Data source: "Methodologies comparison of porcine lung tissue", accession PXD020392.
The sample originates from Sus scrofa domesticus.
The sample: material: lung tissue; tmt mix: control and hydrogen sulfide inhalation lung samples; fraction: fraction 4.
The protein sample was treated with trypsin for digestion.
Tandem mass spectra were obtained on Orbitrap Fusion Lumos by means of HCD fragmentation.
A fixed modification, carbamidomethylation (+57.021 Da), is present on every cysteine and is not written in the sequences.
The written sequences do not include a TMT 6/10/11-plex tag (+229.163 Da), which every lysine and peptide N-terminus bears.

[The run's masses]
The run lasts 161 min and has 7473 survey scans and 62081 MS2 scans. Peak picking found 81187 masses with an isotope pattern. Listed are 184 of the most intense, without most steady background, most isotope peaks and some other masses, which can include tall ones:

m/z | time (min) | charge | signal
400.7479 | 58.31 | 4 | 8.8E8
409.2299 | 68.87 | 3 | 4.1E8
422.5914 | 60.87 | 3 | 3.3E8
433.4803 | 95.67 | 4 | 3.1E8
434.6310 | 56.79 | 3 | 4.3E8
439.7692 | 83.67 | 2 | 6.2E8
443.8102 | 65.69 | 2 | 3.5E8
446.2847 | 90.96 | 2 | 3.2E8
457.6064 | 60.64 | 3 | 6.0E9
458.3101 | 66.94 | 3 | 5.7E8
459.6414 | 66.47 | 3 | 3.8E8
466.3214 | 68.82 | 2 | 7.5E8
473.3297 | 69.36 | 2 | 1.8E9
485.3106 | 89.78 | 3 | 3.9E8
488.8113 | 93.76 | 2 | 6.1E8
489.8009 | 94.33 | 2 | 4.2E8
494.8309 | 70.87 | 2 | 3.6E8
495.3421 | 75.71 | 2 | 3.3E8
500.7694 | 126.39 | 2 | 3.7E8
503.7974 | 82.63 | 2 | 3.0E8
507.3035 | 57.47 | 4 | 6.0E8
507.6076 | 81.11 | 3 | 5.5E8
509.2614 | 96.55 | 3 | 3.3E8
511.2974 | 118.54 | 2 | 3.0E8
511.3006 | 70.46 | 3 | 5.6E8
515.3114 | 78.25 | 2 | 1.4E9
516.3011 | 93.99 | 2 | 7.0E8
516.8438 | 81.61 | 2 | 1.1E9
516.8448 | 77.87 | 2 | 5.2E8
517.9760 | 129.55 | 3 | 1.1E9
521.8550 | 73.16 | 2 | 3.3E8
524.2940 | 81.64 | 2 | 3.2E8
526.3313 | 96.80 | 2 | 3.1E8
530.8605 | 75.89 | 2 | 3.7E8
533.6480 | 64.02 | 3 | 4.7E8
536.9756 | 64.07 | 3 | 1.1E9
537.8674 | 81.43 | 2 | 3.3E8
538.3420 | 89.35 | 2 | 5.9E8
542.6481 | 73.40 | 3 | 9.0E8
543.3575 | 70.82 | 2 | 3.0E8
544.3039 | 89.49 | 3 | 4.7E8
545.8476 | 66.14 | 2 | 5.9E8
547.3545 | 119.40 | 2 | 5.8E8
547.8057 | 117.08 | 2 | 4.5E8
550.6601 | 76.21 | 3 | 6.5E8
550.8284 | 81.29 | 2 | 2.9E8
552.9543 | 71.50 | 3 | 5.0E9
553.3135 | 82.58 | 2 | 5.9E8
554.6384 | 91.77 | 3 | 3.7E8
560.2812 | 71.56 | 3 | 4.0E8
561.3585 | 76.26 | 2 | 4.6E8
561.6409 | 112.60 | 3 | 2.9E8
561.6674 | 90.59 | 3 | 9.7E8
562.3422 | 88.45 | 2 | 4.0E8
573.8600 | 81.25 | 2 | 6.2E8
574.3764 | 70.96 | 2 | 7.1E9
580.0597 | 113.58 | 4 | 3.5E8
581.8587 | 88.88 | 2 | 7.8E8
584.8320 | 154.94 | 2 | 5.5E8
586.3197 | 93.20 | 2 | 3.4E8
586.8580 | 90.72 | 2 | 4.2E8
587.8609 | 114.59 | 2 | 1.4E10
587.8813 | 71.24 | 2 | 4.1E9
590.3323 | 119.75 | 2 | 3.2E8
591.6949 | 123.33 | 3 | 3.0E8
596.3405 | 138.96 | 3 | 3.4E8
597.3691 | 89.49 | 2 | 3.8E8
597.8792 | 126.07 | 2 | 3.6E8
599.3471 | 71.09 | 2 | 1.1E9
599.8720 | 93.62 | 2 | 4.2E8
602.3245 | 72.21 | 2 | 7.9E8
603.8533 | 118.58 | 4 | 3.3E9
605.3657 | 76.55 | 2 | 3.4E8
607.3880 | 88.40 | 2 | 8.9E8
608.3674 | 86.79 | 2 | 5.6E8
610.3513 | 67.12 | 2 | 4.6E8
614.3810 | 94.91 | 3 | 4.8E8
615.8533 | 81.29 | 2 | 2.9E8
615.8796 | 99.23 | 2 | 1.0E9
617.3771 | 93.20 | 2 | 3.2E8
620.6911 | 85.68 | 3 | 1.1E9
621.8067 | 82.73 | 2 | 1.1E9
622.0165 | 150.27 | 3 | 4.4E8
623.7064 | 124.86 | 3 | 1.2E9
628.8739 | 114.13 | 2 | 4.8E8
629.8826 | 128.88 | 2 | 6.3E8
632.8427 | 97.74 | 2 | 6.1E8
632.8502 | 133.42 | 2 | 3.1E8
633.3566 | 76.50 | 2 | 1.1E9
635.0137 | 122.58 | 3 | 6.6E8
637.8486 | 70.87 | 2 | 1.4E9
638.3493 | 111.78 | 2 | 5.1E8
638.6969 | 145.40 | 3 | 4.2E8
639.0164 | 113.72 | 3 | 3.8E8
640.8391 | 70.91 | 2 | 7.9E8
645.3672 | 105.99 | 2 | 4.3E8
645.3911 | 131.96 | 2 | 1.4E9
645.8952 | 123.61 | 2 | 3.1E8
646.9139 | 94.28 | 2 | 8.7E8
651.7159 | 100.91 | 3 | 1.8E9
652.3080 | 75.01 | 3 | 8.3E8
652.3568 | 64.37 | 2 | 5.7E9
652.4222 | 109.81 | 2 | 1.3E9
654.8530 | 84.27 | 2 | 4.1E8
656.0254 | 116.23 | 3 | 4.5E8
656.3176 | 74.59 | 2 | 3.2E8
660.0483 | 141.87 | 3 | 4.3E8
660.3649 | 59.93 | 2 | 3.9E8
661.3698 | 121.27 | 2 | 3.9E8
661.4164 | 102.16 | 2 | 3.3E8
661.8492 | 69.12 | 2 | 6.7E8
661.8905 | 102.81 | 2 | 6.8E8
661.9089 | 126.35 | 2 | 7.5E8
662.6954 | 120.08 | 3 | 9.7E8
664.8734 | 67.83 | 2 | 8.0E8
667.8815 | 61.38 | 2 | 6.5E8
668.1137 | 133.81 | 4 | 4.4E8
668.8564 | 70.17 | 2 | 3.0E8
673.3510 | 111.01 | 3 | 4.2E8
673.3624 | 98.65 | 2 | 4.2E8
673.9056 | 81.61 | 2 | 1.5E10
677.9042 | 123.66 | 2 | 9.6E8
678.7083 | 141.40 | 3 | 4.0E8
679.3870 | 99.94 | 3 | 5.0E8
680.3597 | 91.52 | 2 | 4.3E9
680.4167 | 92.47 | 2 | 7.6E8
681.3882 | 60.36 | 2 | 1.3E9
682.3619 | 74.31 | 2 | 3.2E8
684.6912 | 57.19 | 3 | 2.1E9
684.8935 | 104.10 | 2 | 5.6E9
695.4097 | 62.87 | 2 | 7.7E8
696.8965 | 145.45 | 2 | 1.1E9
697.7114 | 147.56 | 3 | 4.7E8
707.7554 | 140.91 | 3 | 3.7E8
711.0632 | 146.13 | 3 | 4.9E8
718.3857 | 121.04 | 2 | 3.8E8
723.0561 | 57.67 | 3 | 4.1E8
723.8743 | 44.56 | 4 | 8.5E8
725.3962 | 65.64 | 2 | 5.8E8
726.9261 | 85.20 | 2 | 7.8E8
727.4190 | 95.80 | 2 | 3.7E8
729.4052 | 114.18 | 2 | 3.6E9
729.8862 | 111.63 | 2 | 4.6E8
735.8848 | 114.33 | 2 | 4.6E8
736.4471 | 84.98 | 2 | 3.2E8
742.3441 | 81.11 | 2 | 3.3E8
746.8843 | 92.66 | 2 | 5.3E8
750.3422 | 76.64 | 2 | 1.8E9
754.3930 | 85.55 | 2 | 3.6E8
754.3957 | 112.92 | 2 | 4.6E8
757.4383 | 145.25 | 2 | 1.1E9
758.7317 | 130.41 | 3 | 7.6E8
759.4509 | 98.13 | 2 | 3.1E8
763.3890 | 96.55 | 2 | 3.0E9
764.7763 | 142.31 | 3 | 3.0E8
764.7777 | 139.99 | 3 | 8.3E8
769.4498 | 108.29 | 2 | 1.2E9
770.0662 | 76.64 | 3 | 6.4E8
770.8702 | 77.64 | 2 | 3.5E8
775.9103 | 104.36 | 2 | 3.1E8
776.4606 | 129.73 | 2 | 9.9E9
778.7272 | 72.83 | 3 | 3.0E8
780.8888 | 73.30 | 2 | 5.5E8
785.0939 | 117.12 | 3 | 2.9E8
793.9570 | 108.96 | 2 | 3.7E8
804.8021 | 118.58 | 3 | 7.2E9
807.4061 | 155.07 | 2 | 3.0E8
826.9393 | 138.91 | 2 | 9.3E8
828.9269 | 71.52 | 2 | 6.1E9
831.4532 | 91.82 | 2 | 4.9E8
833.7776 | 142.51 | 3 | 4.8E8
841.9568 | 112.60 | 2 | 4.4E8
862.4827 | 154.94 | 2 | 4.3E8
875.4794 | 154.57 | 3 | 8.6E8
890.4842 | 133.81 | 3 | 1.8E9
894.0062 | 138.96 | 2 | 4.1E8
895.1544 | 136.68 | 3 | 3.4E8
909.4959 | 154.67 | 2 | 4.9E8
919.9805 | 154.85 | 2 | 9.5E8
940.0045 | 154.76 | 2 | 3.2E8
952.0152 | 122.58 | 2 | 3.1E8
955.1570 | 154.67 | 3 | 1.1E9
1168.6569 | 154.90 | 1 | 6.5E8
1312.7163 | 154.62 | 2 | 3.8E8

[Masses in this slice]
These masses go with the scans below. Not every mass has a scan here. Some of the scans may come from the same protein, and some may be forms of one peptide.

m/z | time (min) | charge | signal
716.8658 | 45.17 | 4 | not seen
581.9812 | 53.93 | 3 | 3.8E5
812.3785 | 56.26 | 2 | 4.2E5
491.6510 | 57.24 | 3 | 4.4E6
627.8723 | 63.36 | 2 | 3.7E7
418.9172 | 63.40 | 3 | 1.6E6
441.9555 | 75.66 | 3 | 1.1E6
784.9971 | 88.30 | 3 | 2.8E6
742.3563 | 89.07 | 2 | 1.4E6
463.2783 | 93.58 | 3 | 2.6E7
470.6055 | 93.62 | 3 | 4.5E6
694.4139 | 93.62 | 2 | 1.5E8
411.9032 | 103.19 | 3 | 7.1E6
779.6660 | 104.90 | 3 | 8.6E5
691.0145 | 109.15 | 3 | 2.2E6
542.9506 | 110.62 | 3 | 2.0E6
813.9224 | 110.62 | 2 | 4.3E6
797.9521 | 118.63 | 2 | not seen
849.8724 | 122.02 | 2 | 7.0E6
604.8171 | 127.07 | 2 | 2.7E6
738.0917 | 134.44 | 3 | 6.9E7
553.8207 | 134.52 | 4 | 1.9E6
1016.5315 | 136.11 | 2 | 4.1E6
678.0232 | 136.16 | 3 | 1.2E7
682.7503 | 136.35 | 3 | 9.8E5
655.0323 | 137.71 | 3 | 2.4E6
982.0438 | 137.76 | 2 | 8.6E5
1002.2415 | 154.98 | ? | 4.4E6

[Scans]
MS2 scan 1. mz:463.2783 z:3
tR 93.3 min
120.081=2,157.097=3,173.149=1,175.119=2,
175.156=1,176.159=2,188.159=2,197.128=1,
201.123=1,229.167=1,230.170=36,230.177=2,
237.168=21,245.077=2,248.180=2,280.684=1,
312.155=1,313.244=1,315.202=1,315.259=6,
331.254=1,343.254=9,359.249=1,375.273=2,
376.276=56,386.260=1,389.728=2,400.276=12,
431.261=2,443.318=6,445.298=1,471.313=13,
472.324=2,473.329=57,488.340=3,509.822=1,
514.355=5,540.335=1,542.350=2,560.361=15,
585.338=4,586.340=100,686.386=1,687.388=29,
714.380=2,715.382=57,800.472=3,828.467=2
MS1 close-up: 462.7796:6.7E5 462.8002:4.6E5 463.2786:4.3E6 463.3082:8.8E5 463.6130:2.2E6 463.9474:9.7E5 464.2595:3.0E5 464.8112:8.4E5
Peak annotations: 376.276 y1 +K, 473.329 y2 +P, 237.168 y2^2, 560.361 y3 +S, 280.684 y3^2, 343.254 b1 +L, 400.276 b2 +G, 471.313 b3 +A, 586.340 b4 +D, 715.382 b5 +E, 828.467 b6 +I, 359.249 y1-NH3, 542.350 y3-H2O, 315.259 a1, 443.318 a3, 687.388 a5, 800.472 a6, 201.123 int IS, 245.077 int DE, 230.170 cleaved tag
Possible identities:
#1 LGADEISPK (prob. 99%)
From: Unconventional myosin-Ic isoform X2 (A0A480T7A3)

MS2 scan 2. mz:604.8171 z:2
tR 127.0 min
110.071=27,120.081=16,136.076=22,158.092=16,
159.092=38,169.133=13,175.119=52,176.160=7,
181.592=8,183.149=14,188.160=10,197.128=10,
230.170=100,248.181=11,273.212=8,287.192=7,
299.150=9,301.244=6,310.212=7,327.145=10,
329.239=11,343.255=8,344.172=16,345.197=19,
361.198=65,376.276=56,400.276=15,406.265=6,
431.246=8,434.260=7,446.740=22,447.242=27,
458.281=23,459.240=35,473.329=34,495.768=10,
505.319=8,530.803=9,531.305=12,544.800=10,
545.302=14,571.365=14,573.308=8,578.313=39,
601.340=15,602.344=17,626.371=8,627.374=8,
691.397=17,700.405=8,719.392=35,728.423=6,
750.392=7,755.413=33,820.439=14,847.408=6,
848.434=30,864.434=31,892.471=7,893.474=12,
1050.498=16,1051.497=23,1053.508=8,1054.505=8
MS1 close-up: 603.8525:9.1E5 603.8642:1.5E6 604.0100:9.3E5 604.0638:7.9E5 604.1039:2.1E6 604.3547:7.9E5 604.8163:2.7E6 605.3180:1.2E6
Peak annotations: 175.119 y1 +R, 361.198 y2 +W, 750.392 y5 +FLE, 864.434 y6 +N, 345.197 b1 +D, 459.240 b2 +N, 719.392 b4 +FL, 848.434 b5 +E, 158.092 y1-NH3, 344.172 y2-NH3, 847.408 y6-NH3, 431.246 a2, 578.313 a3, 691.397 a4, 820.439 a5, 120.081 imm(F), 159.092 imm(W), 230.170 cleaved tag
Possible identities:
#1 DNFLEWR (prob. 98%)
From: Large subunit GTPase 1 homolog (A0A4X1U624)

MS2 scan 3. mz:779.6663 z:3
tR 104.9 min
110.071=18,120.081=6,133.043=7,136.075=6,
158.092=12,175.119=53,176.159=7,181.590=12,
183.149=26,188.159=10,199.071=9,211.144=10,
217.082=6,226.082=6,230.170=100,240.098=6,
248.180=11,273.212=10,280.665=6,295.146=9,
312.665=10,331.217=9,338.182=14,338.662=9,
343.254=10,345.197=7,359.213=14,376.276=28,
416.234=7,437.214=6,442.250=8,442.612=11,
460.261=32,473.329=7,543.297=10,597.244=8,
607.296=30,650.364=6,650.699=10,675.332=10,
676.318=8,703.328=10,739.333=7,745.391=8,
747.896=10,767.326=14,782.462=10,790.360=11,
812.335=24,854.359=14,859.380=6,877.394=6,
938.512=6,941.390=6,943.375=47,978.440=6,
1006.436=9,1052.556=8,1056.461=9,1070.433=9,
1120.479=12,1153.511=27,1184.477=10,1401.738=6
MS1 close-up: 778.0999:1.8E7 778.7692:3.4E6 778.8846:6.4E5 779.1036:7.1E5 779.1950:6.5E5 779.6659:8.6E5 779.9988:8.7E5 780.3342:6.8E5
Peak annotations: 175.119 y1 +R, 437.214 y3 +FD, 597.244 y4 +C, 812.335 y6 +SQ, 943.375 y7 +M, 1056.461 y8 +I, 1153.511 y9 +P, 359.213 b1 +E, 460.261 b2 +T, 607.296 b3 +M[+15.9949], 767.326 b4 +C, 854.359 b5 +S, 941.390 b6 +S, 1070.433 b7 +E, 1184.477 b8 +N, 158.092 y1-NH3, 442.250 b2-H2O, 543.297 b3-CH4SO, 703.328 b4-CH4SO, 790.360 b5-CH4SO, 877.394 b6-CH4SO, 1006.436 b7-CH4SO, 1120.479 b8-CH4SO, 331.217 a1, 739.333 a4, 120.081 imm(F), 133.043 imm(C(cam)), 230.170 cleaved tag
Possible identities:
#1 ETM[+15.9949]CSSENPIMSQCFDR (prob. 99%)
From: Unconventional myosin-Ic isoform X2 (A0A480T7A3)

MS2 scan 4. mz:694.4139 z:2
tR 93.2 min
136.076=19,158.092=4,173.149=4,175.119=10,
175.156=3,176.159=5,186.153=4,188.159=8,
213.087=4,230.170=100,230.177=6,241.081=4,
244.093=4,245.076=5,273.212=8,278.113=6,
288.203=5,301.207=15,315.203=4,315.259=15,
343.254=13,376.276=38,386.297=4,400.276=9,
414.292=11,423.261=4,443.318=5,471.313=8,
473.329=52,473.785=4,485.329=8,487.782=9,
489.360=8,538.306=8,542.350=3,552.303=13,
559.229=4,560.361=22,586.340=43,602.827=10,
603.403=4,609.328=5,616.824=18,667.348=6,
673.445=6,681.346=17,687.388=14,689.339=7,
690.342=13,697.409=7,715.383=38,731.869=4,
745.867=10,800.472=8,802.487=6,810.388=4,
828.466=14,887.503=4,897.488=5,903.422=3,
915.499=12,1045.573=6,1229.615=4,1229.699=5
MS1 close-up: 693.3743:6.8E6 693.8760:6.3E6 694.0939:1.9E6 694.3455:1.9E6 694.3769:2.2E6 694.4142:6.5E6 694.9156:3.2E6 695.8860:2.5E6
The same neutral mass as scan 1, at another charge and at about the same time. The peaks in common include scan 1's b2, b3, b4, b5, b6, y1, y2 and y3.
Peak annotations: 376.276 y1 +K, 473.329 y2 +P, 560.361 y3 +S, 673.445 y4 +I, 802.487 y5 +E, 1045.573 y8 +GAD, 343.254 b1 +L, 400.276 b2 +G, 471.313 b3 +A, 586.340 b4 +D, 715.383 b5 +E, 828.466 b6 +I, 915.499 b7 +S, 542.350 y3-H2O, 897.488 b7-H2O, 315.259 a1, 443.318 a3, 687.388 a5, 800.472 a6, 887.503 a7, 244.093 int GAD, 245.076 int DE, 230.170 cleaved tag
Possible identities:
#1 LGADEISPK (prob. 99%)
From: Unconventional myosin-Ic isoform X2 (A0A480T7A3)

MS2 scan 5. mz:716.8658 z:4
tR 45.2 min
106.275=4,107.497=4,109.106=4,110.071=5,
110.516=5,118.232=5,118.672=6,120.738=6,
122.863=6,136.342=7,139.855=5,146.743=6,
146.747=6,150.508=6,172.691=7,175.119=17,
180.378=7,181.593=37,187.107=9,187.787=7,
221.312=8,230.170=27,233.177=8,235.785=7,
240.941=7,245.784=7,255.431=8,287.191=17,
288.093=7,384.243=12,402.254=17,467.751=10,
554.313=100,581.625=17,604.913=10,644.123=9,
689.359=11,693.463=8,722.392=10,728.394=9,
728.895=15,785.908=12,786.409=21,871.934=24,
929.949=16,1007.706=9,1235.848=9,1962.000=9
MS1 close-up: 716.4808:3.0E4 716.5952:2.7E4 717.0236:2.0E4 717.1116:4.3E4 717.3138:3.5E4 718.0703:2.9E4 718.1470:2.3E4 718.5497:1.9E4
Peak annotations: none
Possible identities: not identified

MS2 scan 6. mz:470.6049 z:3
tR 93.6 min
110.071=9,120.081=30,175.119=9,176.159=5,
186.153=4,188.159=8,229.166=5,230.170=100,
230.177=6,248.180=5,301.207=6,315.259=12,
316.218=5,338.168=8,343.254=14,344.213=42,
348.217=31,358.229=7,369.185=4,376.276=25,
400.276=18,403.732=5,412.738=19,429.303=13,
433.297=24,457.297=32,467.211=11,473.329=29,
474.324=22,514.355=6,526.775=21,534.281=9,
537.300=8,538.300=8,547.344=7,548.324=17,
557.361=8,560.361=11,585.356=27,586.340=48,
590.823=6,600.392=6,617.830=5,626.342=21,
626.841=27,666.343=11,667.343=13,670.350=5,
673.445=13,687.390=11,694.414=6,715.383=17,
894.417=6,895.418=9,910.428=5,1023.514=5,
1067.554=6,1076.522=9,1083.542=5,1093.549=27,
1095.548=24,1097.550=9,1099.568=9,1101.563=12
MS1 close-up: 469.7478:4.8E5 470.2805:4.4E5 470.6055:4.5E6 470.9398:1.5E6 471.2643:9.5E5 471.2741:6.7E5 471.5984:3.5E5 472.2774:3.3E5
Compared with scan 4, the neutral mass is about 21.98 Da heavier. The peaks in common include scan 4's b1, b2, b4, y1, y2, y3 and y4. Moved by the same mass: scan 4's y8 to 1067.554.
Peak annotations: 376.276 y1 +K, 473.329 y2 +P, 560.361 y3 +S, 673.445 y4 +I, 412.738 y5^2 +E[+21.9819], 1067.554 y8 +GAD, 534.281 y8^2, 343.254 b1 +L, 400.276 b2 +G, 586.340 b4 +AD, 403.732 y5-H2O^2, 315.259 a1, 230.170 cleaved tag
Possible identities:
#1 LGADEISPK plus a sodium ion in place of a proton (+21.982 Da), site not determined (prob. 90%)
From: Unconventional myosin-Ic isoform X2 (A0A480T7A3)

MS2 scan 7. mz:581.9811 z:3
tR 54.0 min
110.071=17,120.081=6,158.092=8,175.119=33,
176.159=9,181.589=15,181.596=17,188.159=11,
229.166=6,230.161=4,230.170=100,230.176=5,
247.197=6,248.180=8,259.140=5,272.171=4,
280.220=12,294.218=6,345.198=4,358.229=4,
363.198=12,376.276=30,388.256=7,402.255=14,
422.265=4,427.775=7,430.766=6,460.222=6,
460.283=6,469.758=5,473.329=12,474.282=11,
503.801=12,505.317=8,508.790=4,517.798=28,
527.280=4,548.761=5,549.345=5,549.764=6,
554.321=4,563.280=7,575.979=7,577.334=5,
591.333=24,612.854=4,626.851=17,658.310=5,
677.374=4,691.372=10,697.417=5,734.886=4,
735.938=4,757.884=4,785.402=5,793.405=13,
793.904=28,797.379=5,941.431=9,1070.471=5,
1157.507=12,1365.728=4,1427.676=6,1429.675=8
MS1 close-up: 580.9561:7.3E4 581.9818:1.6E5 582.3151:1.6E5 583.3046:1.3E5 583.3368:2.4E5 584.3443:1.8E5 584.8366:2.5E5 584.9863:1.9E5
Peak annotations: 175.119 y1 +R, 363.198 y3 +ST, 563.280 y5 +AE, 797.379 y7 +SF, 941.431 y9 +GS, 1070.471 y10 +E, 1157.507 y11 +S, 294.218 b1^2 +K, 402.255 b3^2 +SE, 430.766 b4^2 +G, 474.282 b5^2 +S, 517.798 b6^2 +S, 591.333 b7^2 +F, 626.851 b8^2 +A, 691.372 b9^2 +E, 734.886 b10^2 +S, 158.092 y1-NH3, 259.140 y2-NH3, 508.790 b6-H2O^2, 575.979 precursor-H2O^3, 120.081 imm(F), 230.170 cleaved tag
Possible identities:
#1 KSEGSSFAESTR (prob. 99%)
From: C2H2-type domain-containing protein (A0A8D1TF92)

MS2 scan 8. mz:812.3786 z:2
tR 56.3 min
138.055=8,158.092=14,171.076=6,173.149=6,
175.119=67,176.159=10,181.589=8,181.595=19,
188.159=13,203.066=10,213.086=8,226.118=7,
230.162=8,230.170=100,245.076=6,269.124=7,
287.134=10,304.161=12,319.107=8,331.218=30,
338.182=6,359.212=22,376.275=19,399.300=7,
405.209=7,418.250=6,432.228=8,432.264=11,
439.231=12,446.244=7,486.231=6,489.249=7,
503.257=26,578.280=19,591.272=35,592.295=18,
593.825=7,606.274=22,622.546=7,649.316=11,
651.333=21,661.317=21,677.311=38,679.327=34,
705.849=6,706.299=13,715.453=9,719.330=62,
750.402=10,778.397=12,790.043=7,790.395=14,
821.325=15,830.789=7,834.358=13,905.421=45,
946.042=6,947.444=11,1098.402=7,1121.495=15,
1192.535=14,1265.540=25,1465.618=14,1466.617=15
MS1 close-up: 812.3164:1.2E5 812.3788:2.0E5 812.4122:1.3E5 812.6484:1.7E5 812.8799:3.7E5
Peak annotations: 175.119 y1 +R, 304.161 y2 +E, 503.257 y4 +AQ, 719.330 y6 +SE, 834.358 y7 +D, 947.444 y8 +I, 1265.540 y11 +SCA, 359.212 b1 +E, 446.244 b2 +S, 606.274 b3 +C, 677.311 b4 +A, 790.395 b5 +I, 905.421 b6 +D, 1121.495 b8 +SE, 1192.535 b9 +A, 158.092 y1-NH3, 287.134 y2-NH3, 486.231 y4-NH3, 331.218 a1, 418.250 a2, 578.280 a3, 649.316 a4, 203.066 int DS, 319.107 int SCA, 230.170 cleaved tag
Possible identities:
#1 ESCAIDSEAQER (prob. 99%)
From: Large subunit GTPase 1 homolog (A0A4X1U624)

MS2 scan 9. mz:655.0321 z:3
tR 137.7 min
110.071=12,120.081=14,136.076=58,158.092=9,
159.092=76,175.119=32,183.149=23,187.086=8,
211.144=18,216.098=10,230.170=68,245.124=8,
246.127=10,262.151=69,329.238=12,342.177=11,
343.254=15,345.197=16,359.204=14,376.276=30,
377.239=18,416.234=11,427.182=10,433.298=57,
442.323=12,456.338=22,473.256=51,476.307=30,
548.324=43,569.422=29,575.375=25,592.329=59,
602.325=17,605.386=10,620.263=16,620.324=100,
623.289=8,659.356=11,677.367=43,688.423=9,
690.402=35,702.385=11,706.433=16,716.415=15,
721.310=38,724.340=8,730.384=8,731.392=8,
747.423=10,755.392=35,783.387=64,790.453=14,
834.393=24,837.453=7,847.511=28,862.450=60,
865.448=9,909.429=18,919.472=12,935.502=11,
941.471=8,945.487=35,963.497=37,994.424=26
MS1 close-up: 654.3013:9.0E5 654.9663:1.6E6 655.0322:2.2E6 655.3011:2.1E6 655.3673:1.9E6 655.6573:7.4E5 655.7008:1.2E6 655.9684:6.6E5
Peak annotations: 376.276 y1 +K, 433.298 y2 +G, 548.324 y3 +N[+0.9840], 677.367 y4 +E, 790.453 y5 +I, 377.239 b1 +F, 476.307 b2 +V, 575.375 b3 +V, 690.402 b4 +D, 747.423 b5 +G, 862.450 b6 +D, 963.497 b7 +T, 659.356 y4-H2O, 945.487 b7-H2O, 935.502 a7, 120.081 imm(F), 230.170 cleaved tag
Possible identities:
#1 FVVDGDTPLIEN[+0.9840]GK (prob. 99%)
From: Unconventional myosin-Ic isoform X2 (A0A480T7A3)

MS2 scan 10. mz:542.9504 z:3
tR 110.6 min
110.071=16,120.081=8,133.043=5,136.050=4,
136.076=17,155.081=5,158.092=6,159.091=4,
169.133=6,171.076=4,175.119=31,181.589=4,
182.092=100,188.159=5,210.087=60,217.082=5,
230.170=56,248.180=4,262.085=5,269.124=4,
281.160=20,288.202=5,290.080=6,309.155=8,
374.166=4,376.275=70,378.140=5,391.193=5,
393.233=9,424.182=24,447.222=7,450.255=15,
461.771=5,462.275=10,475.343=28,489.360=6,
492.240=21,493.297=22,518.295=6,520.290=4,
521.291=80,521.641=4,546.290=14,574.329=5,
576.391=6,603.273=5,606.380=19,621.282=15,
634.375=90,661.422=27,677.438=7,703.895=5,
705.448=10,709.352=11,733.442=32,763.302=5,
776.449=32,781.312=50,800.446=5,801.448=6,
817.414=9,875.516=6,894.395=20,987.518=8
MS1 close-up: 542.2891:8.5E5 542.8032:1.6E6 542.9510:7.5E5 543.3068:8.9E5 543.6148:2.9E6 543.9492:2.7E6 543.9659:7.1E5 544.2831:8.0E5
Peak annotations: 175.119 y1 +R, 391.193 y3 +SE, 492.240 y4 +T, 621.282 y5 +E, 781.312 y6 +C, 894.395 y7 +I, 393.233 b1 +Y, 450.255 b2 +G, 521.291 b3 +A, 634.375 b4 +L, 733.442 b5 +V, 158.092 y1-NH3, 374.166 y3-NH3, 603.273 y5-H2O, 763.302 y6-H2O, 493.297 a3, 606.380 a4, 705.448 a5, 133.043 imm(C(cam)), 136.076 imm(Y), 230.170 cleaved tag
Possible identities:
#1 YGALVICETSER (prob. 99%)
From: Elongation factor Ts, mitochondrial (TSFM, A0A8D1KUS8)

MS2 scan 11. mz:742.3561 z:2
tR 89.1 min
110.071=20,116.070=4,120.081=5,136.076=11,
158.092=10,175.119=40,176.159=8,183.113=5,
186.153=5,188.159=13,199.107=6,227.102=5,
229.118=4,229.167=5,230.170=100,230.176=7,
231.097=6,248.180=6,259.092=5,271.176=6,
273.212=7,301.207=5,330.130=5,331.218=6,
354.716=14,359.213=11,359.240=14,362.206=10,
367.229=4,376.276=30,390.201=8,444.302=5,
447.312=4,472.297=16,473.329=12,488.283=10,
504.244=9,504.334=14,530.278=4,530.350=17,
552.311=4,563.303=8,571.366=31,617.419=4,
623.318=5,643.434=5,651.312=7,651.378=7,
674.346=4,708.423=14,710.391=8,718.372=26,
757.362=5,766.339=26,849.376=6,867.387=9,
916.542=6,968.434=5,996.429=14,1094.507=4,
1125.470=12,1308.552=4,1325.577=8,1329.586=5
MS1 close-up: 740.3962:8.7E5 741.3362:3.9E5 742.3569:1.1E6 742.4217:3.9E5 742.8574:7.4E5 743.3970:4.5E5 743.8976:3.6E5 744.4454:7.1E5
Peak annotations: 175.119 y1 +R, 359.240 y3 +AL, 488.283 y4 +E, 718.372 y6 +TE, 1094.507 y9 +NFD, 390.201 b1 +C, 504.244 b2 +N, 651.312 b3 +F, 766.339 b4 +D, 867.387 b5 +T, 996.429 b6 +E, 1125.470 b7 +E, 158.092 y1-NH3, 271.176 y2-NH3, 849.376 b5-H2O, 362.206 a1, 623.318 a3, 968.434 a6, 330.130 int EEA, 120.081 imm(F), 230.170 cleaved tag
Possible identities:
#1 CNFDTEEALR (prob. 99%)
From: Mesoderm induction early response protein 1 (MIER1, A0A4X1U4Y9)

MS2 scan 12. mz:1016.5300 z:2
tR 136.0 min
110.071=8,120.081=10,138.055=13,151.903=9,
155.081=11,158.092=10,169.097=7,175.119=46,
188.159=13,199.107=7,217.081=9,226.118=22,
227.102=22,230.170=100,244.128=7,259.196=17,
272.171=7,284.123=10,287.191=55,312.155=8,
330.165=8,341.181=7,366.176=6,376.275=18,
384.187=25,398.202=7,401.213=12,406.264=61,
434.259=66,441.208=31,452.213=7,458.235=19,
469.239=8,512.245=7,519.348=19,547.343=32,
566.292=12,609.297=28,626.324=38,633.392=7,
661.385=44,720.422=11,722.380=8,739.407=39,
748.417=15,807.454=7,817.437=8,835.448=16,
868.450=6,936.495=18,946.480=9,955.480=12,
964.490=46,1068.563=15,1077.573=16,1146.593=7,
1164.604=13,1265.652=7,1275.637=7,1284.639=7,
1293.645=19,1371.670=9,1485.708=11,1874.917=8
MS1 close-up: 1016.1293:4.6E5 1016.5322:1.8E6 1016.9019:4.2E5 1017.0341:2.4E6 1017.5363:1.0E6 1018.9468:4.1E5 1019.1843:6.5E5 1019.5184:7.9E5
Peak annotations: 175.119 y1 +R, 401.213 y3 +PE, 458.235 y4 +G, 626.324 y6 +PA, 739.407 y7 +L, 868.450 y8 +E, 955.480 y9 +S, 1068.563 y10 +L, 1284.639 y12 +SE, 1371.670 y13 +S, 1485.708 y14 +N, 287.191 b1 +G, 434.259 b2 +F, 547.343 b3 +L, 661.385 b4 +N, 748.417 b5 +S, 835.448 b6 +S, 964.490 b7 +E, 1077.573 b8 +L, 1164.604 b9 +S, 1293.645 b10 +E, 158.092 y1-NH3, 384.187 y3-NH3, 441.208 y4-NH3, 512.245 y5-NH3, 609.297 y6-NH3, 722.380 y7-NH3, 469.239 y9-H2O^2, 817.437 b6-H2O, 946.480 b7-H2O, 1146.593 b9-H2O, 1275.637 b10-H2O, 259.196 a1, 406.264 a2, 519.348 a3, 633.392 a4, 720.422 a5, 807.454 a6, 936.495 a7, 1265.652 a10, 155.081 int GP, 169.097 int PA, 199.107 int PE-CO, 217.081 int SE, 226.118 int PAG, 227.102 int PE, 284.123 int GPE, 312.155 int SEL-H2O, 330.165 int SEL, 452.213 int PAGPE, 120.081 imm(F), 230.170 cleaved tag
Possible identities:
#1 GFLNSSELSELPAGPER (prob. 99%)
From: Elongation factor Ts, mitochondrial (TSFM, A0A8D1KUS8)

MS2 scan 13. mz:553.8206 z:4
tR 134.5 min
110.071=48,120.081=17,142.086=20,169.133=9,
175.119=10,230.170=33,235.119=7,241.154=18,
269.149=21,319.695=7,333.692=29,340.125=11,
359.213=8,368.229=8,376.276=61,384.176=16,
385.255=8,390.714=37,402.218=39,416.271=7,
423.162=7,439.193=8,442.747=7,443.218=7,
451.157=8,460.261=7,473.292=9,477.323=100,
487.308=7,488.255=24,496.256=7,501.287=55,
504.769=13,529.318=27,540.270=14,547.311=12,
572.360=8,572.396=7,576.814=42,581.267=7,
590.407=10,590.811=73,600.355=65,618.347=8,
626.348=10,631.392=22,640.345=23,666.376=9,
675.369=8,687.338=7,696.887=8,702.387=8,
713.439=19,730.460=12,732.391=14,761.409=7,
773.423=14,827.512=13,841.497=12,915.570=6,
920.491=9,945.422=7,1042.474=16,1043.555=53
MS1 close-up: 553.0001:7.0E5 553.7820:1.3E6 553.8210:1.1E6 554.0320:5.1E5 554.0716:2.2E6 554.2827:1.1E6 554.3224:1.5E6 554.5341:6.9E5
Peak annotations: 376.276 y1 +K, 477.323 y2 +T, 590.407 y3 +L, 402.218 b2 +GD, 501.287 b3 +V, 600.355 b4 +V, 713.439 b5 +L, 841.497 b6 +Q, 1043.555 b8 +SD, 590.811 b9^2 +H, 640.345 b10^2 +V, 696.887 b11^2 +I, 761.409 b12^2 +E, 572.396 y3-H2O, 915.570 y6-H2O, 473.292 a3, 572.360 a4, 340.125 int SDH, 439.193 int SDHV, 110.071 imm(H), 230.170 cleaved tag
Possible identities:
#1 GDVVLQSDHVIETLTK (prob. 99%)
From: Unconventional myosin-Ic isoform X2 (A0A480T7A3)
Probable second peptide in the scan: EELTAFLHPEEFPHMR (4+, m/z 553.78): 175.119 y1, 443.218 y3, 488.255 b2, 540.270 y4, 687.338 y5, 702.387 b4, 773.423 b5, 920.491 b6, 945.422 y7, 1042.474 y8

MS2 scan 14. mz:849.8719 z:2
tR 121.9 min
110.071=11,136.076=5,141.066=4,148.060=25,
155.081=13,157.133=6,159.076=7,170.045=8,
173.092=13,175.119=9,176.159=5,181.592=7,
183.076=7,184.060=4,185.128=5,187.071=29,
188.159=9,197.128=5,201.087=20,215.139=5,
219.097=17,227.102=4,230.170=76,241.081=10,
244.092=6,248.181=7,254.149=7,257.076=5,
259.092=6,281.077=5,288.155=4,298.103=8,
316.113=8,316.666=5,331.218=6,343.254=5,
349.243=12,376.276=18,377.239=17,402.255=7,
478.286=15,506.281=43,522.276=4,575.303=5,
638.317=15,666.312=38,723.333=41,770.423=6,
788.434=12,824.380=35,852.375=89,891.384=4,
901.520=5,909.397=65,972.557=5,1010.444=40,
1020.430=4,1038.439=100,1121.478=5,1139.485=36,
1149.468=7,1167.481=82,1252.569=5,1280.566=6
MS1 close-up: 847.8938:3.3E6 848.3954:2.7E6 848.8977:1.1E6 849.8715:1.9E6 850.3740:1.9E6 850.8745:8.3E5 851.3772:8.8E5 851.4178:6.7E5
Peak annotations: 148.060 y1 +E, 219.097 y2 +A, 377.239 b1 +F, 506.281 b2 +E, 666.312 b3 +C, 723.333 b4 +G, 852.375 b5 +E, 909.397 b6 +G, 1038.439 b7 +E, 1167.481 b8 +E, 1280.566 b9 +L, 201.087 y2-H2O, 891.384 b6-H2O, 1020.430 b7-H2O, 1149.468 b8-H2O, 349.243 a1, 478.286 a2, 638.317 a3, 824.380 a5, 1010.444 a7, 1139.485 a8, 1252.569 a9, 157.133 int LA-CO, 159.076 int GE-CO, 185.128 int LA, 187.071 int GE, 241.081 int EE-H2O, 244.092 int GEG, 259.092 int EE, 298.103 int EGE-H2O, 316.113 int EGE, 230.170 cleaved tag
Possible identities:
#1 FECGEGEELAEAE (prob. 99%)
From: Elongation factor Ts, mitochondrial (TSFM, A0A8D1KUS8)

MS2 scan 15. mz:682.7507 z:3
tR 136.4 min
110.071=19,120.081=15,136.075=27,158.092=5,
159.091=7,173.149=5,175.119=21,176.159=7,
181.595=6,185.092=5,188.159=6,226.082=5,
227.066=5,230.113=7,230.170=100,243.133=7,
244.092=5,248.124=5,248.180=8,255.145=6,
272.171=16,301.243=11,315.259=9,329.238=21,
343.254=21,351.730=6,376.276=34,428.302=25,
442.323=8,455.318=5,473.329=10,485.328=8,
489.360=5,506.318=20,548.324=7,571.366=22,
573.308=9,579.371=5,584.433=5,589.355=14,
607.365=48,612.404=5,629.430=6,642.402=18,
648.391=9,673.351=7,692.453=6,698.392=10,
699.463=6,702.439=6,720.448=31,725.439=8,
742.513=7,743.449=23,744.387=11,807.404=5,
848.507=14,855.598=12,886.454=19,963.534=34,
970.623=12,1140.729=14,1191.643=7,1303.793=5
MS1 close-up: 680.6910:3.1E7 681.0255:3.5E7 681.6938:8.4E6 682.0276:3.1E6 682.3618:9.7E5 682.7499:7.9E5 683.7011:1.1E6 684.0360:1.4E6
Peak annotations: 175.119 y1 +R, 272.171 y2 +P, 629.430 y3 +K, 742.513 y4 +I, 855.598 y5 +I, 428.302 y5^2, 970.623 y6 +D, 1140.729 y8 +GI, 1303.793 y9 +Y, 329.238 b1 +V, 442.323 b2 +L, 571.366 b3 +E, 642.402 b4 +A, 743.449 b5 +T, 963.534 b7 +YG, 1191.643 b9 +ID, 158.092 y1-NH3, 255.145 y2-NH3, 612.404 y3-NH3, 725.439 b5-H2O, 301.243 a1, 584.433 int IIK, 699.463 int DIIK, 136.075 imm(Y), 230.170 cleaved tag
Possible identities:
#1 VLEATYGIDIIKPR (prob. 99%)
From: Large subunit GTPase 1 homolog (A0A4X1U624)

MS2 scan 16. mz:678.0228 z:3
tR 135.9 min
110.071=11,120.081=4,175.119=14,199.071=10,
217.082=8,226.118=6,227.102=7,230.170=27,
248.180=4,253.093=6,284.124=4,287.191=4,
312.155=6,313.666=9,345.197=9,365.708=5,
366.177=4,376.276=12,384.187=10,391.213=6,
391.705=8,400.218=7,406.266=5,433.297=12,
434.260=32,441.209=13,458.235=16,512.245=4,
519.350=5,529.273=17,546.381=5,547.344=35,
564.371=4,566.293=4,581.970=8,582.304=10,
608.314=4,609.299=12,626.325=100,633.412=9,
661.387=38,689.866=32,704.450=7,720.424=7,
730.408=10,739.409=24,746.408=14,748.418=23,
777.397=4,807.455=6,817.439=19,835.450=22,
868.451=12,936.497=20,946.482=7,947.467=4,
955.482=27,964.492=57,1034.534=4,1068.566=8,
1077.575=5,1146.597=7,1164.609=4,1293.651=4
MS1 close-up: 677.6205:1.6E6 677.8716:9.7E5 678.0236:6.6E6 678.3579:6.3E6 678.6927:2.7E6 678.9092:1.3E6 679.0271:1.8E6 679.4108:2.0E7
The same neutral mass as scan 12, in a different charge state and at about the same time. Recurring here: scan 12's b10, y1, y4, y6, y7, y8, y9 and y10.
Peak annotations: 175.119 y1 +R, 458.235 y4 +GPE, 529.273 y5 +A, 626.325 y6 +P, 313.666 y6^2, 739.409 y7 +L, 868.451 y8 +E, 955.482 y9 +S, 1068.566 y10 +L, 287.191 b1 +G, 434.260 b2 +F, 547.344 b3 +L, 661.387 b4 +N, 748.418 b5 +S, 835.450 b6 +S, 964.492 b7 +E, 1077.575 b8 +L, 1164.609 b9 +S, 1293.651 b10 +E, 384.187 y3-NH3, 441.209 y4-NH3, 512.245 y5-NH3, 608.314 y6-H2O, 609.299 y6-NH3, 730.408 b5-H2O, 817.439 b6-H2O, 946.482 b7-H2O, 947.467 b7-NH3, 1146.597 b9-H2O, 406.266 a2, 519.350 a3, 720.424 a5, 807.455 a6, 936.497 a7, 199.071 int SE-H2O, 217.082 int SE, 226.118 int PAG, 227.102 int PE, 284.124 int GPE, 120.081 imm(F), 230.170 cleaved tag
Possible identities:
#1 GFLNSSELSELPAGPER (prob. 99%)
From: Elongation factor Ts, mitochondrial (TSFM, A0A8D1KUS8)

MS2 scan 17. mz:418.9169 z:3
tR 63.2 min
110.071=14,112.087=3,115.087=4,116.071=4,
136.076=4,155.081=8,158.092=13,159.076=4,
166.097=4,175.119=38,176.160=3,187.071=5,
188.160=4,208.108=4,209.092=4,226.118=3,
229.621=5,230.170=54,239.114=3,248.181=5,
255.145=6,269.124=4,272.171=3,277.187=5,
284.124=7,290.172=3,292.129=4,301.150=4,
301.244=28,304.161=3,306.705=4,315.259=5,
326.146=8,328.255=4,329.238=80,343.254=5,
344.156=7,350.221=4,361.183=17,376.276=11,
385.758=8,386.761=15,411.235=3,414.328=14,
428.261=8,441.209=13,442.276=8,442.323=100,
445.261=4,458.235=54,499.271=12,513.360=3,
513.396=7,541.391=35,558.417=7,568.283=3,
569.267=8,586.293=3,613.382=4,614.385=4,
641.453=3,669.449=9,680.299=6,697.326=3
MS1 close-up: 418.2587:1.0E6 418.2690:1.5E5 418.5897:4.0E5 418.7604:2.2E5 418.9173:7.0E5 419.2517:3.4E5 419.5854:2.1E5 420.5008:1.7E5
Peak annotations: 175.119 y1 +R, 304.161 y2 +E, 361.183 y3 +G, 458.235 y4 +P, 229.621 y4^2, 586.293 y5 +Q, 329.238 b1 +V, 442.323 b2 +I, 541.391 b3 +V, 669.449 b4 +Q, 158.092 y1-NH3, 344.156 y3-NH3, 441.209 y4-NH3, 568.283 y5-H2O, 569.267 y5-NH3, 697.326 y6-NH3, 301.244 a1, 414.328 a2, 513.396 a3, 641.453 a4, 155.081 int PG, 159.076 int GE-CO, 187.071 int GE, 226.118 int QP, 284.124 int PGE, 112.087 imm(R-NH3), 230.170 cleaved tag
Possible identities:
#1 VIVQQPGER (prob. 99%)
From: Unconventional myosin-Ic isoform X2 (A0A480T7A3)

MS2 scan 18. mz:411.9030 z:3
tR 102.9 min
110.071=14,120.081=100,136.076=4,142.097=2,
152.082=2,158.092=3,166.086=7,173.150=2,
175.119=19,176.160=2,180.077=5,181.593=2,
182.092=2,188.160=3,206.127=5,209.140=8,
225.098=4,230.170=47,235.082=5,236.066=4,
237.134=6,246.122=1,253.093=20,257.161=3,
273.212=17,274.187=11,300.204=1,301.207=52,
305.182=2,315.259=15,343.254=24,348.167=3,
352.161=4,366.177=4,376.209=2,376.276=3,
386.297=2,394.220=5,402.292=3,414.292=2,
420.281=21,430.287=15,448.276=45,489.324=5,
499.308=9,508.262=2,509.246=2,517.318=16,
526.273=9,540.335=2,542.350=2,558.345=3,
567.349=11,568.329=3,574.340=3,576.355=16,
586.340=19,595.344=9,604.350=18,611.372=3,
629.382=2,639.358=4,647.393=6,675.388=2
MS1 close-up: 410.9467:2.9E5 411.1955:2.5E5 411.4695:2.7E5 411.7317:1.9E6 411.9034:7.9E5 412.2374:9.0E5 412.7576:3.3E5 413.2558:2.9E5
Peak annotations: 175.119 y1 +R, 274.187 y2 +V, 206.127 y3^2 +H, 526.273 y4 +D, 639.358 y5 +L, 301.207 b1 +A, 448.276 b2 +F, 595.344 b3 +F, 158.092 y1-NH3, 257.161 y2-NH3, 394.220 y3-NH3, 508.262 y4-H2O, 509.246 y4-NH3, 273.212 a1, 420.281 a2, 567.349 a3, 209.140 int HV-CO, 225.098 int DH-CO, 237.134 int HV, 253.093 int DH, 352.161 int DHV, 366.177 int LDH, 110.071 imm(H), 120.081 imm(F), 230.170 cleaved tag
Possible identities:
#1 AFFLDHVR (prob. 99%)
From: Unconventional myosin-Ic isoform X2 (A0A480T7A3)

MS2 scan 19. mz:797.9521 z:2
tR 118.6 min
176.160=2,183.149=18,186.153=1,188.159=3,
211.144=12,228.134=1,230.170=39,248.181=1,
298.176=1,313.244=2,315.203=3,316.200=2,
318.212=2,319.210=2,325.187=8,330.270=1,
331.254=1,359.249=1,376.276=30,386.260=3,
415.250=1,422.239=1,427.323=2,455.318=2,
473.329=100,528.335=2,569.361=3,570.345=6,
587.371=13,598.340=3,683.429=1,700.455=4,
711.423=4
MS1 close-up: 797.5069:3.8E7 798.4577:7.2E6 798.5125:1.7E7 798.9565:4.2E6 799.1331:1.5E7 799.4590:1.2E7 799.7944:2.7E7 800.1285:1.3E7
Peak annotations: 376.276 y1 +K, 415.250 b3 +GGA, 528.335 b4 +L, 359.249 y1-NH3, 230.170 cleaved tag
Possible identities:
#1 GGALYTPSWGK (prob. 90%)
From: Terpene cyclase/mutase family member (LSS, A0A4X1T3J6)

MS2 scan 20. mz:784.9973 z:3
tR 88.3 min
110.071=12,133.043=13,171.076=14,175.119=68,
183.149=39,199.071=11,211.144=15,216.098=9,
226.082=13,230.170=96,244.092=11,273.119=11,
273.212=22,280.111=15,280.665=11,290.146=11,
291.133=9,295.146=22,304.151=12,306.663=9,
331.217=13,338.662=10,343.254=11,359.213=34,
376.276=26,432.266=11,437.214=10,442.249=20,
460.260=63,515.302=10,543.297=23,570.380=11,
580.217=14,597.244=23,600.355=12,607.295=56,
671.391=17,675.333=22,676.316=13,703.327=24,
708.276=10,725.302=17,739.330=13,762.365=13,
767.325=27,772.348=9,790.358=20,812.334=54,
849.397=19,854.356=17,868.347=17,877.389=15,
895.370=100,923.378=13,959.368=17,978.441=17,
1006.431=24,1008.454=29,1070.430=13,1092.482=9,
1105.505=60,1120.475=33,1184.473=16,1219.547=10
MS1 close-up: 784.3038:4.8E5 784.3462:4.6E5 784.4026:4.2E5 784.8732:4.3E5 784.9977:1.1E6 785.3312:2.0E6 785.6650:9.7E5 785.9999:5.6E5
Against scan 3, the neutral mass is about 15.99 Da heavier. Shared peaks include scan 3's b4, b5, b7, b8, y1, y3, y4 and y6. Moved by the same mass: scan 3's y7 to 959.368.
Peak annotations: 175.119 y1 +R, 290.146 y2 +D, 437.214 y3 +F, 597.244 y4 +C, 725.302 y5 +Q, 812.334 y6 +S, 959.368 y7 +M[+15.9949], 359.213 b1 +E, 460.260 b2 +T, 607.295 b3 +M[+15.9949], 767.325 b4 +C, 854.356 b5 +S, 1070.430 b7 +SE, 1184.473 b8 +N, 273.119 y2-NH3, 580.217 y4-NH3, 708.276 y5-NH3, 895.370 y7-CH4SO, 1008.454 y8-CH4SO, 1105.505 y9-CH4SO, 1219.547 y10-CH4SO, 442.249 b2-H2O, 543.297 b3-CH4SO, 703.327 b4-CH4SO, 790.358 b5-CH4SO, 877.389 b6-CH4SO, 923.378 b6-H2O, 1006.431 b7-CH4SO, 1120.475 b8-CH4SO, 331.217 a1, 432.266 a2, 739.330 a4, 133.043 imm(C(cam)), 230.170 cleaved tag
Possible identities:
#1 ETM[+15.9949]CSSENPIM[+15.9949]SQCFDR (prob. 99%)
From: Unconventional myosin-Ic isoform X2 (A0A480T7A3)

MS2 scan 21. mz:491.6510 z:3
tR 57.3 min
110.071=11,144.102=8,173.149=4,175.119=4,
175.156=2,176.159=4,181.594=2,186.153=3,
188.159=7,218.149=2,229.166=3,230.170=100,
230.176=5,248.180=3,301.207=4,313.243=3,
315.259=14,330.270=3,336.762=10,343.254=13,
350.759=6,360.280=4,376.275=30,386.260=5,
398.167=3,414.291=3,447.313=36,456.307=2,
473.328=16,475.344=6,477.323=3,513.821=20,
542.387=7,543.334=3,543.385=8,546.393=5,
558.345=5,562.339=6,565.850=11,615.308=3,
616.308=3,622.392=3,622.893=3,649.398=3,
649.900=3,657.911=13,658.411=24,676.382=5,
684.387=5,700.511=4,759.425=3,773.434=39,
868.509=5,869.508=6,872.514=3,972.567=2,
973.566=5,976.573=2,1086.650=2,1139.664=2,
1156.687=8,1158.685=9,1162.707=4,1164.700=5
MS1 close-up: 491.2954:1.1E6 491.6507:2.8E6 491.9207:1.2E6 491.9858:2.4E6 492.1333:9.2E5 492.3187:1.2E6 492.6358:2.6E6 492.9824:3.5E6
Peak annotations: 376.275 y1 +K, 447.313 y2 +A, 562.339 y3 +D, 676.382 y4 +N, 773.434 y5 +P, 565.850 y6^2 +K, 343.254 b1 +I, 700.511 b2 +K, 350.759 b2^2, 456.307 b4^2 +PN, 513.821 b5^2 +D, 315.259 a1, 398.167 int PNDA, 684.387 int KPND, 230.170 cleaved tag
Possible identities:
#1 IKPNDAK (prob. 99%)
From: Unconventional myosin-Ic isoform X2 (A0A480T7A3)

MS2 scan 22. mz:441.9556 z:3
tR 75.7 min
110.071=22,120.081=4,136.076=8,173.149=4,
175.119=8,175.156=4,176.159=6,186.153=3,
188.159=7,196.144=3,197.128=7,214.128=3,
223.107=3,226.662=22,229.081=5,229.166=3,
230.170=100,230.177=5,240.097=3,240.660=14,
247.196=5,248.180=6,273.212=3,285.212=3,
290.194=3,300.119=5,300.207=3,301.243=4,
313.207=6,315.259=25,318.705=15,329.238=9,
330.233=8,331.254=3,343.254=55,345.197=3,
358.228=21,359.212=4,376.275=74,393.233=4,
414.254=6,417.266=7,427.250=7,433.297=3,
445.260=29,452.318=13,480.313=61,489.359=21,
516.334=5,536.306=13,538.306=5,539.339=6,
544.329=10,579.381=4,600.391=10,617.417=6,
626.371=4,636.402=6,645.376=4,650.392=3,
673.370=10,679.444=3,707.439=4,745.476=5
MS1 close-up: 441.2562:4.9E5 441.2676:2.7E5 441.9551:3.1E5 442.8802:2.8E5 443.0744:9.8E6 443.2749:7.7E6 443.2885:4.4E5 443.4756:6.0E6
Peak annotations: 376.275 y1 +K, 489.359 y2 +L, 617.417 y3 +Q, 745.476 y5 +GA, 343.254 b1 +I, 480.313 b2 +H, 240.660 b2^2, 579.381 b3 +V, 290.194 b3^2, 636.402 b4 +G, 318.705 b4^2, 707.439 b5 +A, 600.391 y3-NH3, 315.259 a1, 452.318 a2, 679.444 a5, 110.071 imm(H), 230.170 cleaved tag
Possible identities:
#1 IHVGAQLK (prob. 99%)
From: Unconventional myosin-Ic isoform X2 (A0A480T7A3)

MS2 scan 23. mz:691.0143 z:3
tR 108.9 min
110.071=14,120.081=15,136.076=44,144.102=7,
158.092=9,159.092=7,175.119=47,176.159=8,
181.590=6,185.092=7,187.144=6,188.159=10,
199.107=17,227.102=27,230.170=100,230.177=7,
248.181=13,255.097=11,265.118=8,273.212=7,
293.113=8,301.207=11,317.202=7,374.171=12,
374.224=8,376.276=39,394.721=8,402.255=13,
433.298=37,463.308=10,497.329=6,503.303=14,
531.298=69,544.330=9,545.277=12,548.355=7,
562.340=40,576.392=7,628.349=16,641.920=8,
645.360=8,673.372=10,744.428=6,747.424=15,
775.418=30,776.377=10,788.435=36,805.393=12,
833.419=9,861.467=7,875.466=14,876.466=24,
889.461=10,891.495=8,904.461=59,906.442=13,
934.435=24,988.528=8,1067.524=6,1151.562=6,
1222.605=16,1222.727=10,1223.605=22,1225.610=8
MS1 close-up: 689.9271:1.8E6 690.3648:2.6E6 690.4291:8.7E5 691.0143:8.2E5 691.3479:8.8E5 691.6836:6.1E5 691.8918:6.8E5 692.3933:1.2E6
Peak annotations: 376.276 y1 +K, 433.298 y2 +G, 562.340 y3 +E, 788.435 y5 +PE, 394.721 y5^2, 875.466 y6 +S, 301.207 b1 +A, 402.255 b2 +T, 531.298 b3 +E, 628.349 b4 +P, 775.418 b5 +F, 904.461 b6 +E, 1067.524 b7 +Y, 544.330 y3-H2O, 673.372 y4-H2O, 273.212 a1, 503.303 a3, 747.424 a5, 876.466 a6, 185.092 int SP, 199.107 int EP-CO, 227.102 int EP, 265.118 int EY-CO, 293.113 int EY, 374.171 int EPF, 120.081 imm(F), 136.076 imm(Y), 230.170 cleaved tag
Possible identities:
#1 ATEPFEYESPEEGK (prob. 99%)
From: Myeloid cell nuclear differentiation antigen (A0A8D0W709)

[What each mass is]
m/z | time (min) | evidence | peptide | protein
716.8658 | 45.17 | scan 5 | not assigned | -
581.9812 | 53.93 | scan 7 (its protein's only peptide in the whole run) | KSEGSSFAESTR | C2H2-type domain-containing protein (A0A8D1TF92) (rests on one peptide)
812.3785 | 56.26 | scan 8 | ESCAIDSEAQER | Large subunit GTPase 1 homolog (A0A4X1U624)
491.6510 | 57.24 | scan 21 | IKPNDAK | Unconventional myosin-Ic isoform X2 (A0A480T7A3)
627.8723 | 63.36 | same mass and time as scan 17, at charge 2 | VIVQQPGER | Unconventional myosin-Ic isoform X2 (A0A480T7A3)
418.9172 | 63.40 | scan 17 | VIVQQPGER | Unconventional myosin-Ic isoform X2 (A0A480T7A3)
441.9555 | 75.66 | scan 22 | IHVGAQLK | Unconventional myosin-Ic isoform X2 (A0A480T7A3)
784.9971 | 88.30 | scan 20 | ETM[+15.9949]CSSENPIM[+15.9949]SQCFDR | Unconventional myosin-Ic isoform X2 (A0A480T7A3)
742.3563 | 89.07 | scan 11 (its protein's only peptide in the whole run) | CNFDTEEALR | MIER1 (rests on one peptide)
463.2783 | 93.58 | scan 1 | LGADEISPK | Unconventional myosin-Ic isoform X2 (A0A480T7A3)
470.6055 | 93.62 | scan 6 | LGADEISPK plus a sodium ion in place of a proton (+21.982 Da), site not determined | Unconventional myosin-Ic isoform X2 (A0A480T7A3)
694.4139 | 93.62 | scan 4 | LGADEISPK | Unconventional myosin-Ic isoform X2 (A0A480T7A3)
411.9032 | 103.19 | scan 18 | AFFLDHVR | Unconventional myosin-Ic isoform X2 (A0A480T7A3)
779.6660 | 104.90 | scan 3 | ETM[+15.9949]CSSENPIMSQCFDR | Unconventional myosin-Ic isoform X2 (A0A480T7A3)
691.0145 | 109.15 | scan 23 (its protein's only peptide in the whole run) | ATEPFEYESPEEGK | Myeloid cell nuclear differentiation antigen (A0A8D0W709) (rests on one peptide)
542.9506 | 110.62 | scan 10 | YGALVICETSER | TSFM
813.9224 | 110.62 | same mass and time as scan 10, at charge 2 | YGALVICETSER | TSFM
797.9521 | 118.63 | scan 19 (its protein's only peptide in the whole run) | GGALYTPSWGK | LSS (rests on one peptide)
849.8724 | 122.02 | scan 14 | FECGEGEELAEAE | TSFM
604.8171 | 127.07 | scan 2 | DNFLEWR | Large subunit GTPase 1 homolog (A0A4X1U624)
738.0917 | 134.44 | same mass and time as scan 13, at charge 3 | GDVVLQSDHVIETLTK | Unconventional myosin-Ic isoform X2 (A0A480T7A3)
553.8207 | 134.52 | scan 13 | GDVVLQSDHVIETLTK | Unconventional myosin-Ic isoform X2 (A0A480T7A3)
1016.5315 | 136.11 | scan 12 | GFLNSSELSELPAGPER | TSFM
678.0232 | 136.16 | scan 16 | GFLNSSELSELPAGPER | TSFM
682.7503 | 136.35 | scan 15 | VLEATYGIDIIKPR | Large subunit GTPase 1 homolog (A0A4X1U624)
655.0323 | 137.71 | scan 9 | FVVDGDTPLIEN[+0.9840]GK | Unconventional myosin-Ic isoform X2 (A0A480T7A3)
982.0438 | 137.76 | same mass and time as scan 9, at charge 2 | FVVDGDTPLIEN[+0.9840]GK | Unconventional myosin-Ic isoform X2 (A0A480T7A3)
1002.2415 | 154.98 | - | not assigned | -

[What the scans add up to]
- Scans 1, 3, 4, 6, 9, 13, 17, 18, 20, 21 and 22: 8 peptides of Unconventional myosin-Ic isoform X2 (A0A480T7A3). These scans cover residues 191-199, 231-238, 282-295, 534-550, 588-594, 768-775, 863-871 and 952-967 of its 1025 residues.
- Scans 2, 8 and 15: 3 peptides of Large subunit GTPase 1 homolog (A0A4X1U624). These scans cover residues 134-140, 332-343 and 476-489 of its 652 residues.
- Scans 10, 12, 14 and 16: 3 peptides of Elongation factor Ts, mitochondrial (TSFM, A0A8D1KUS8). These scans cover residues 220-236, 292-303 and 371-383 of its 383 residues.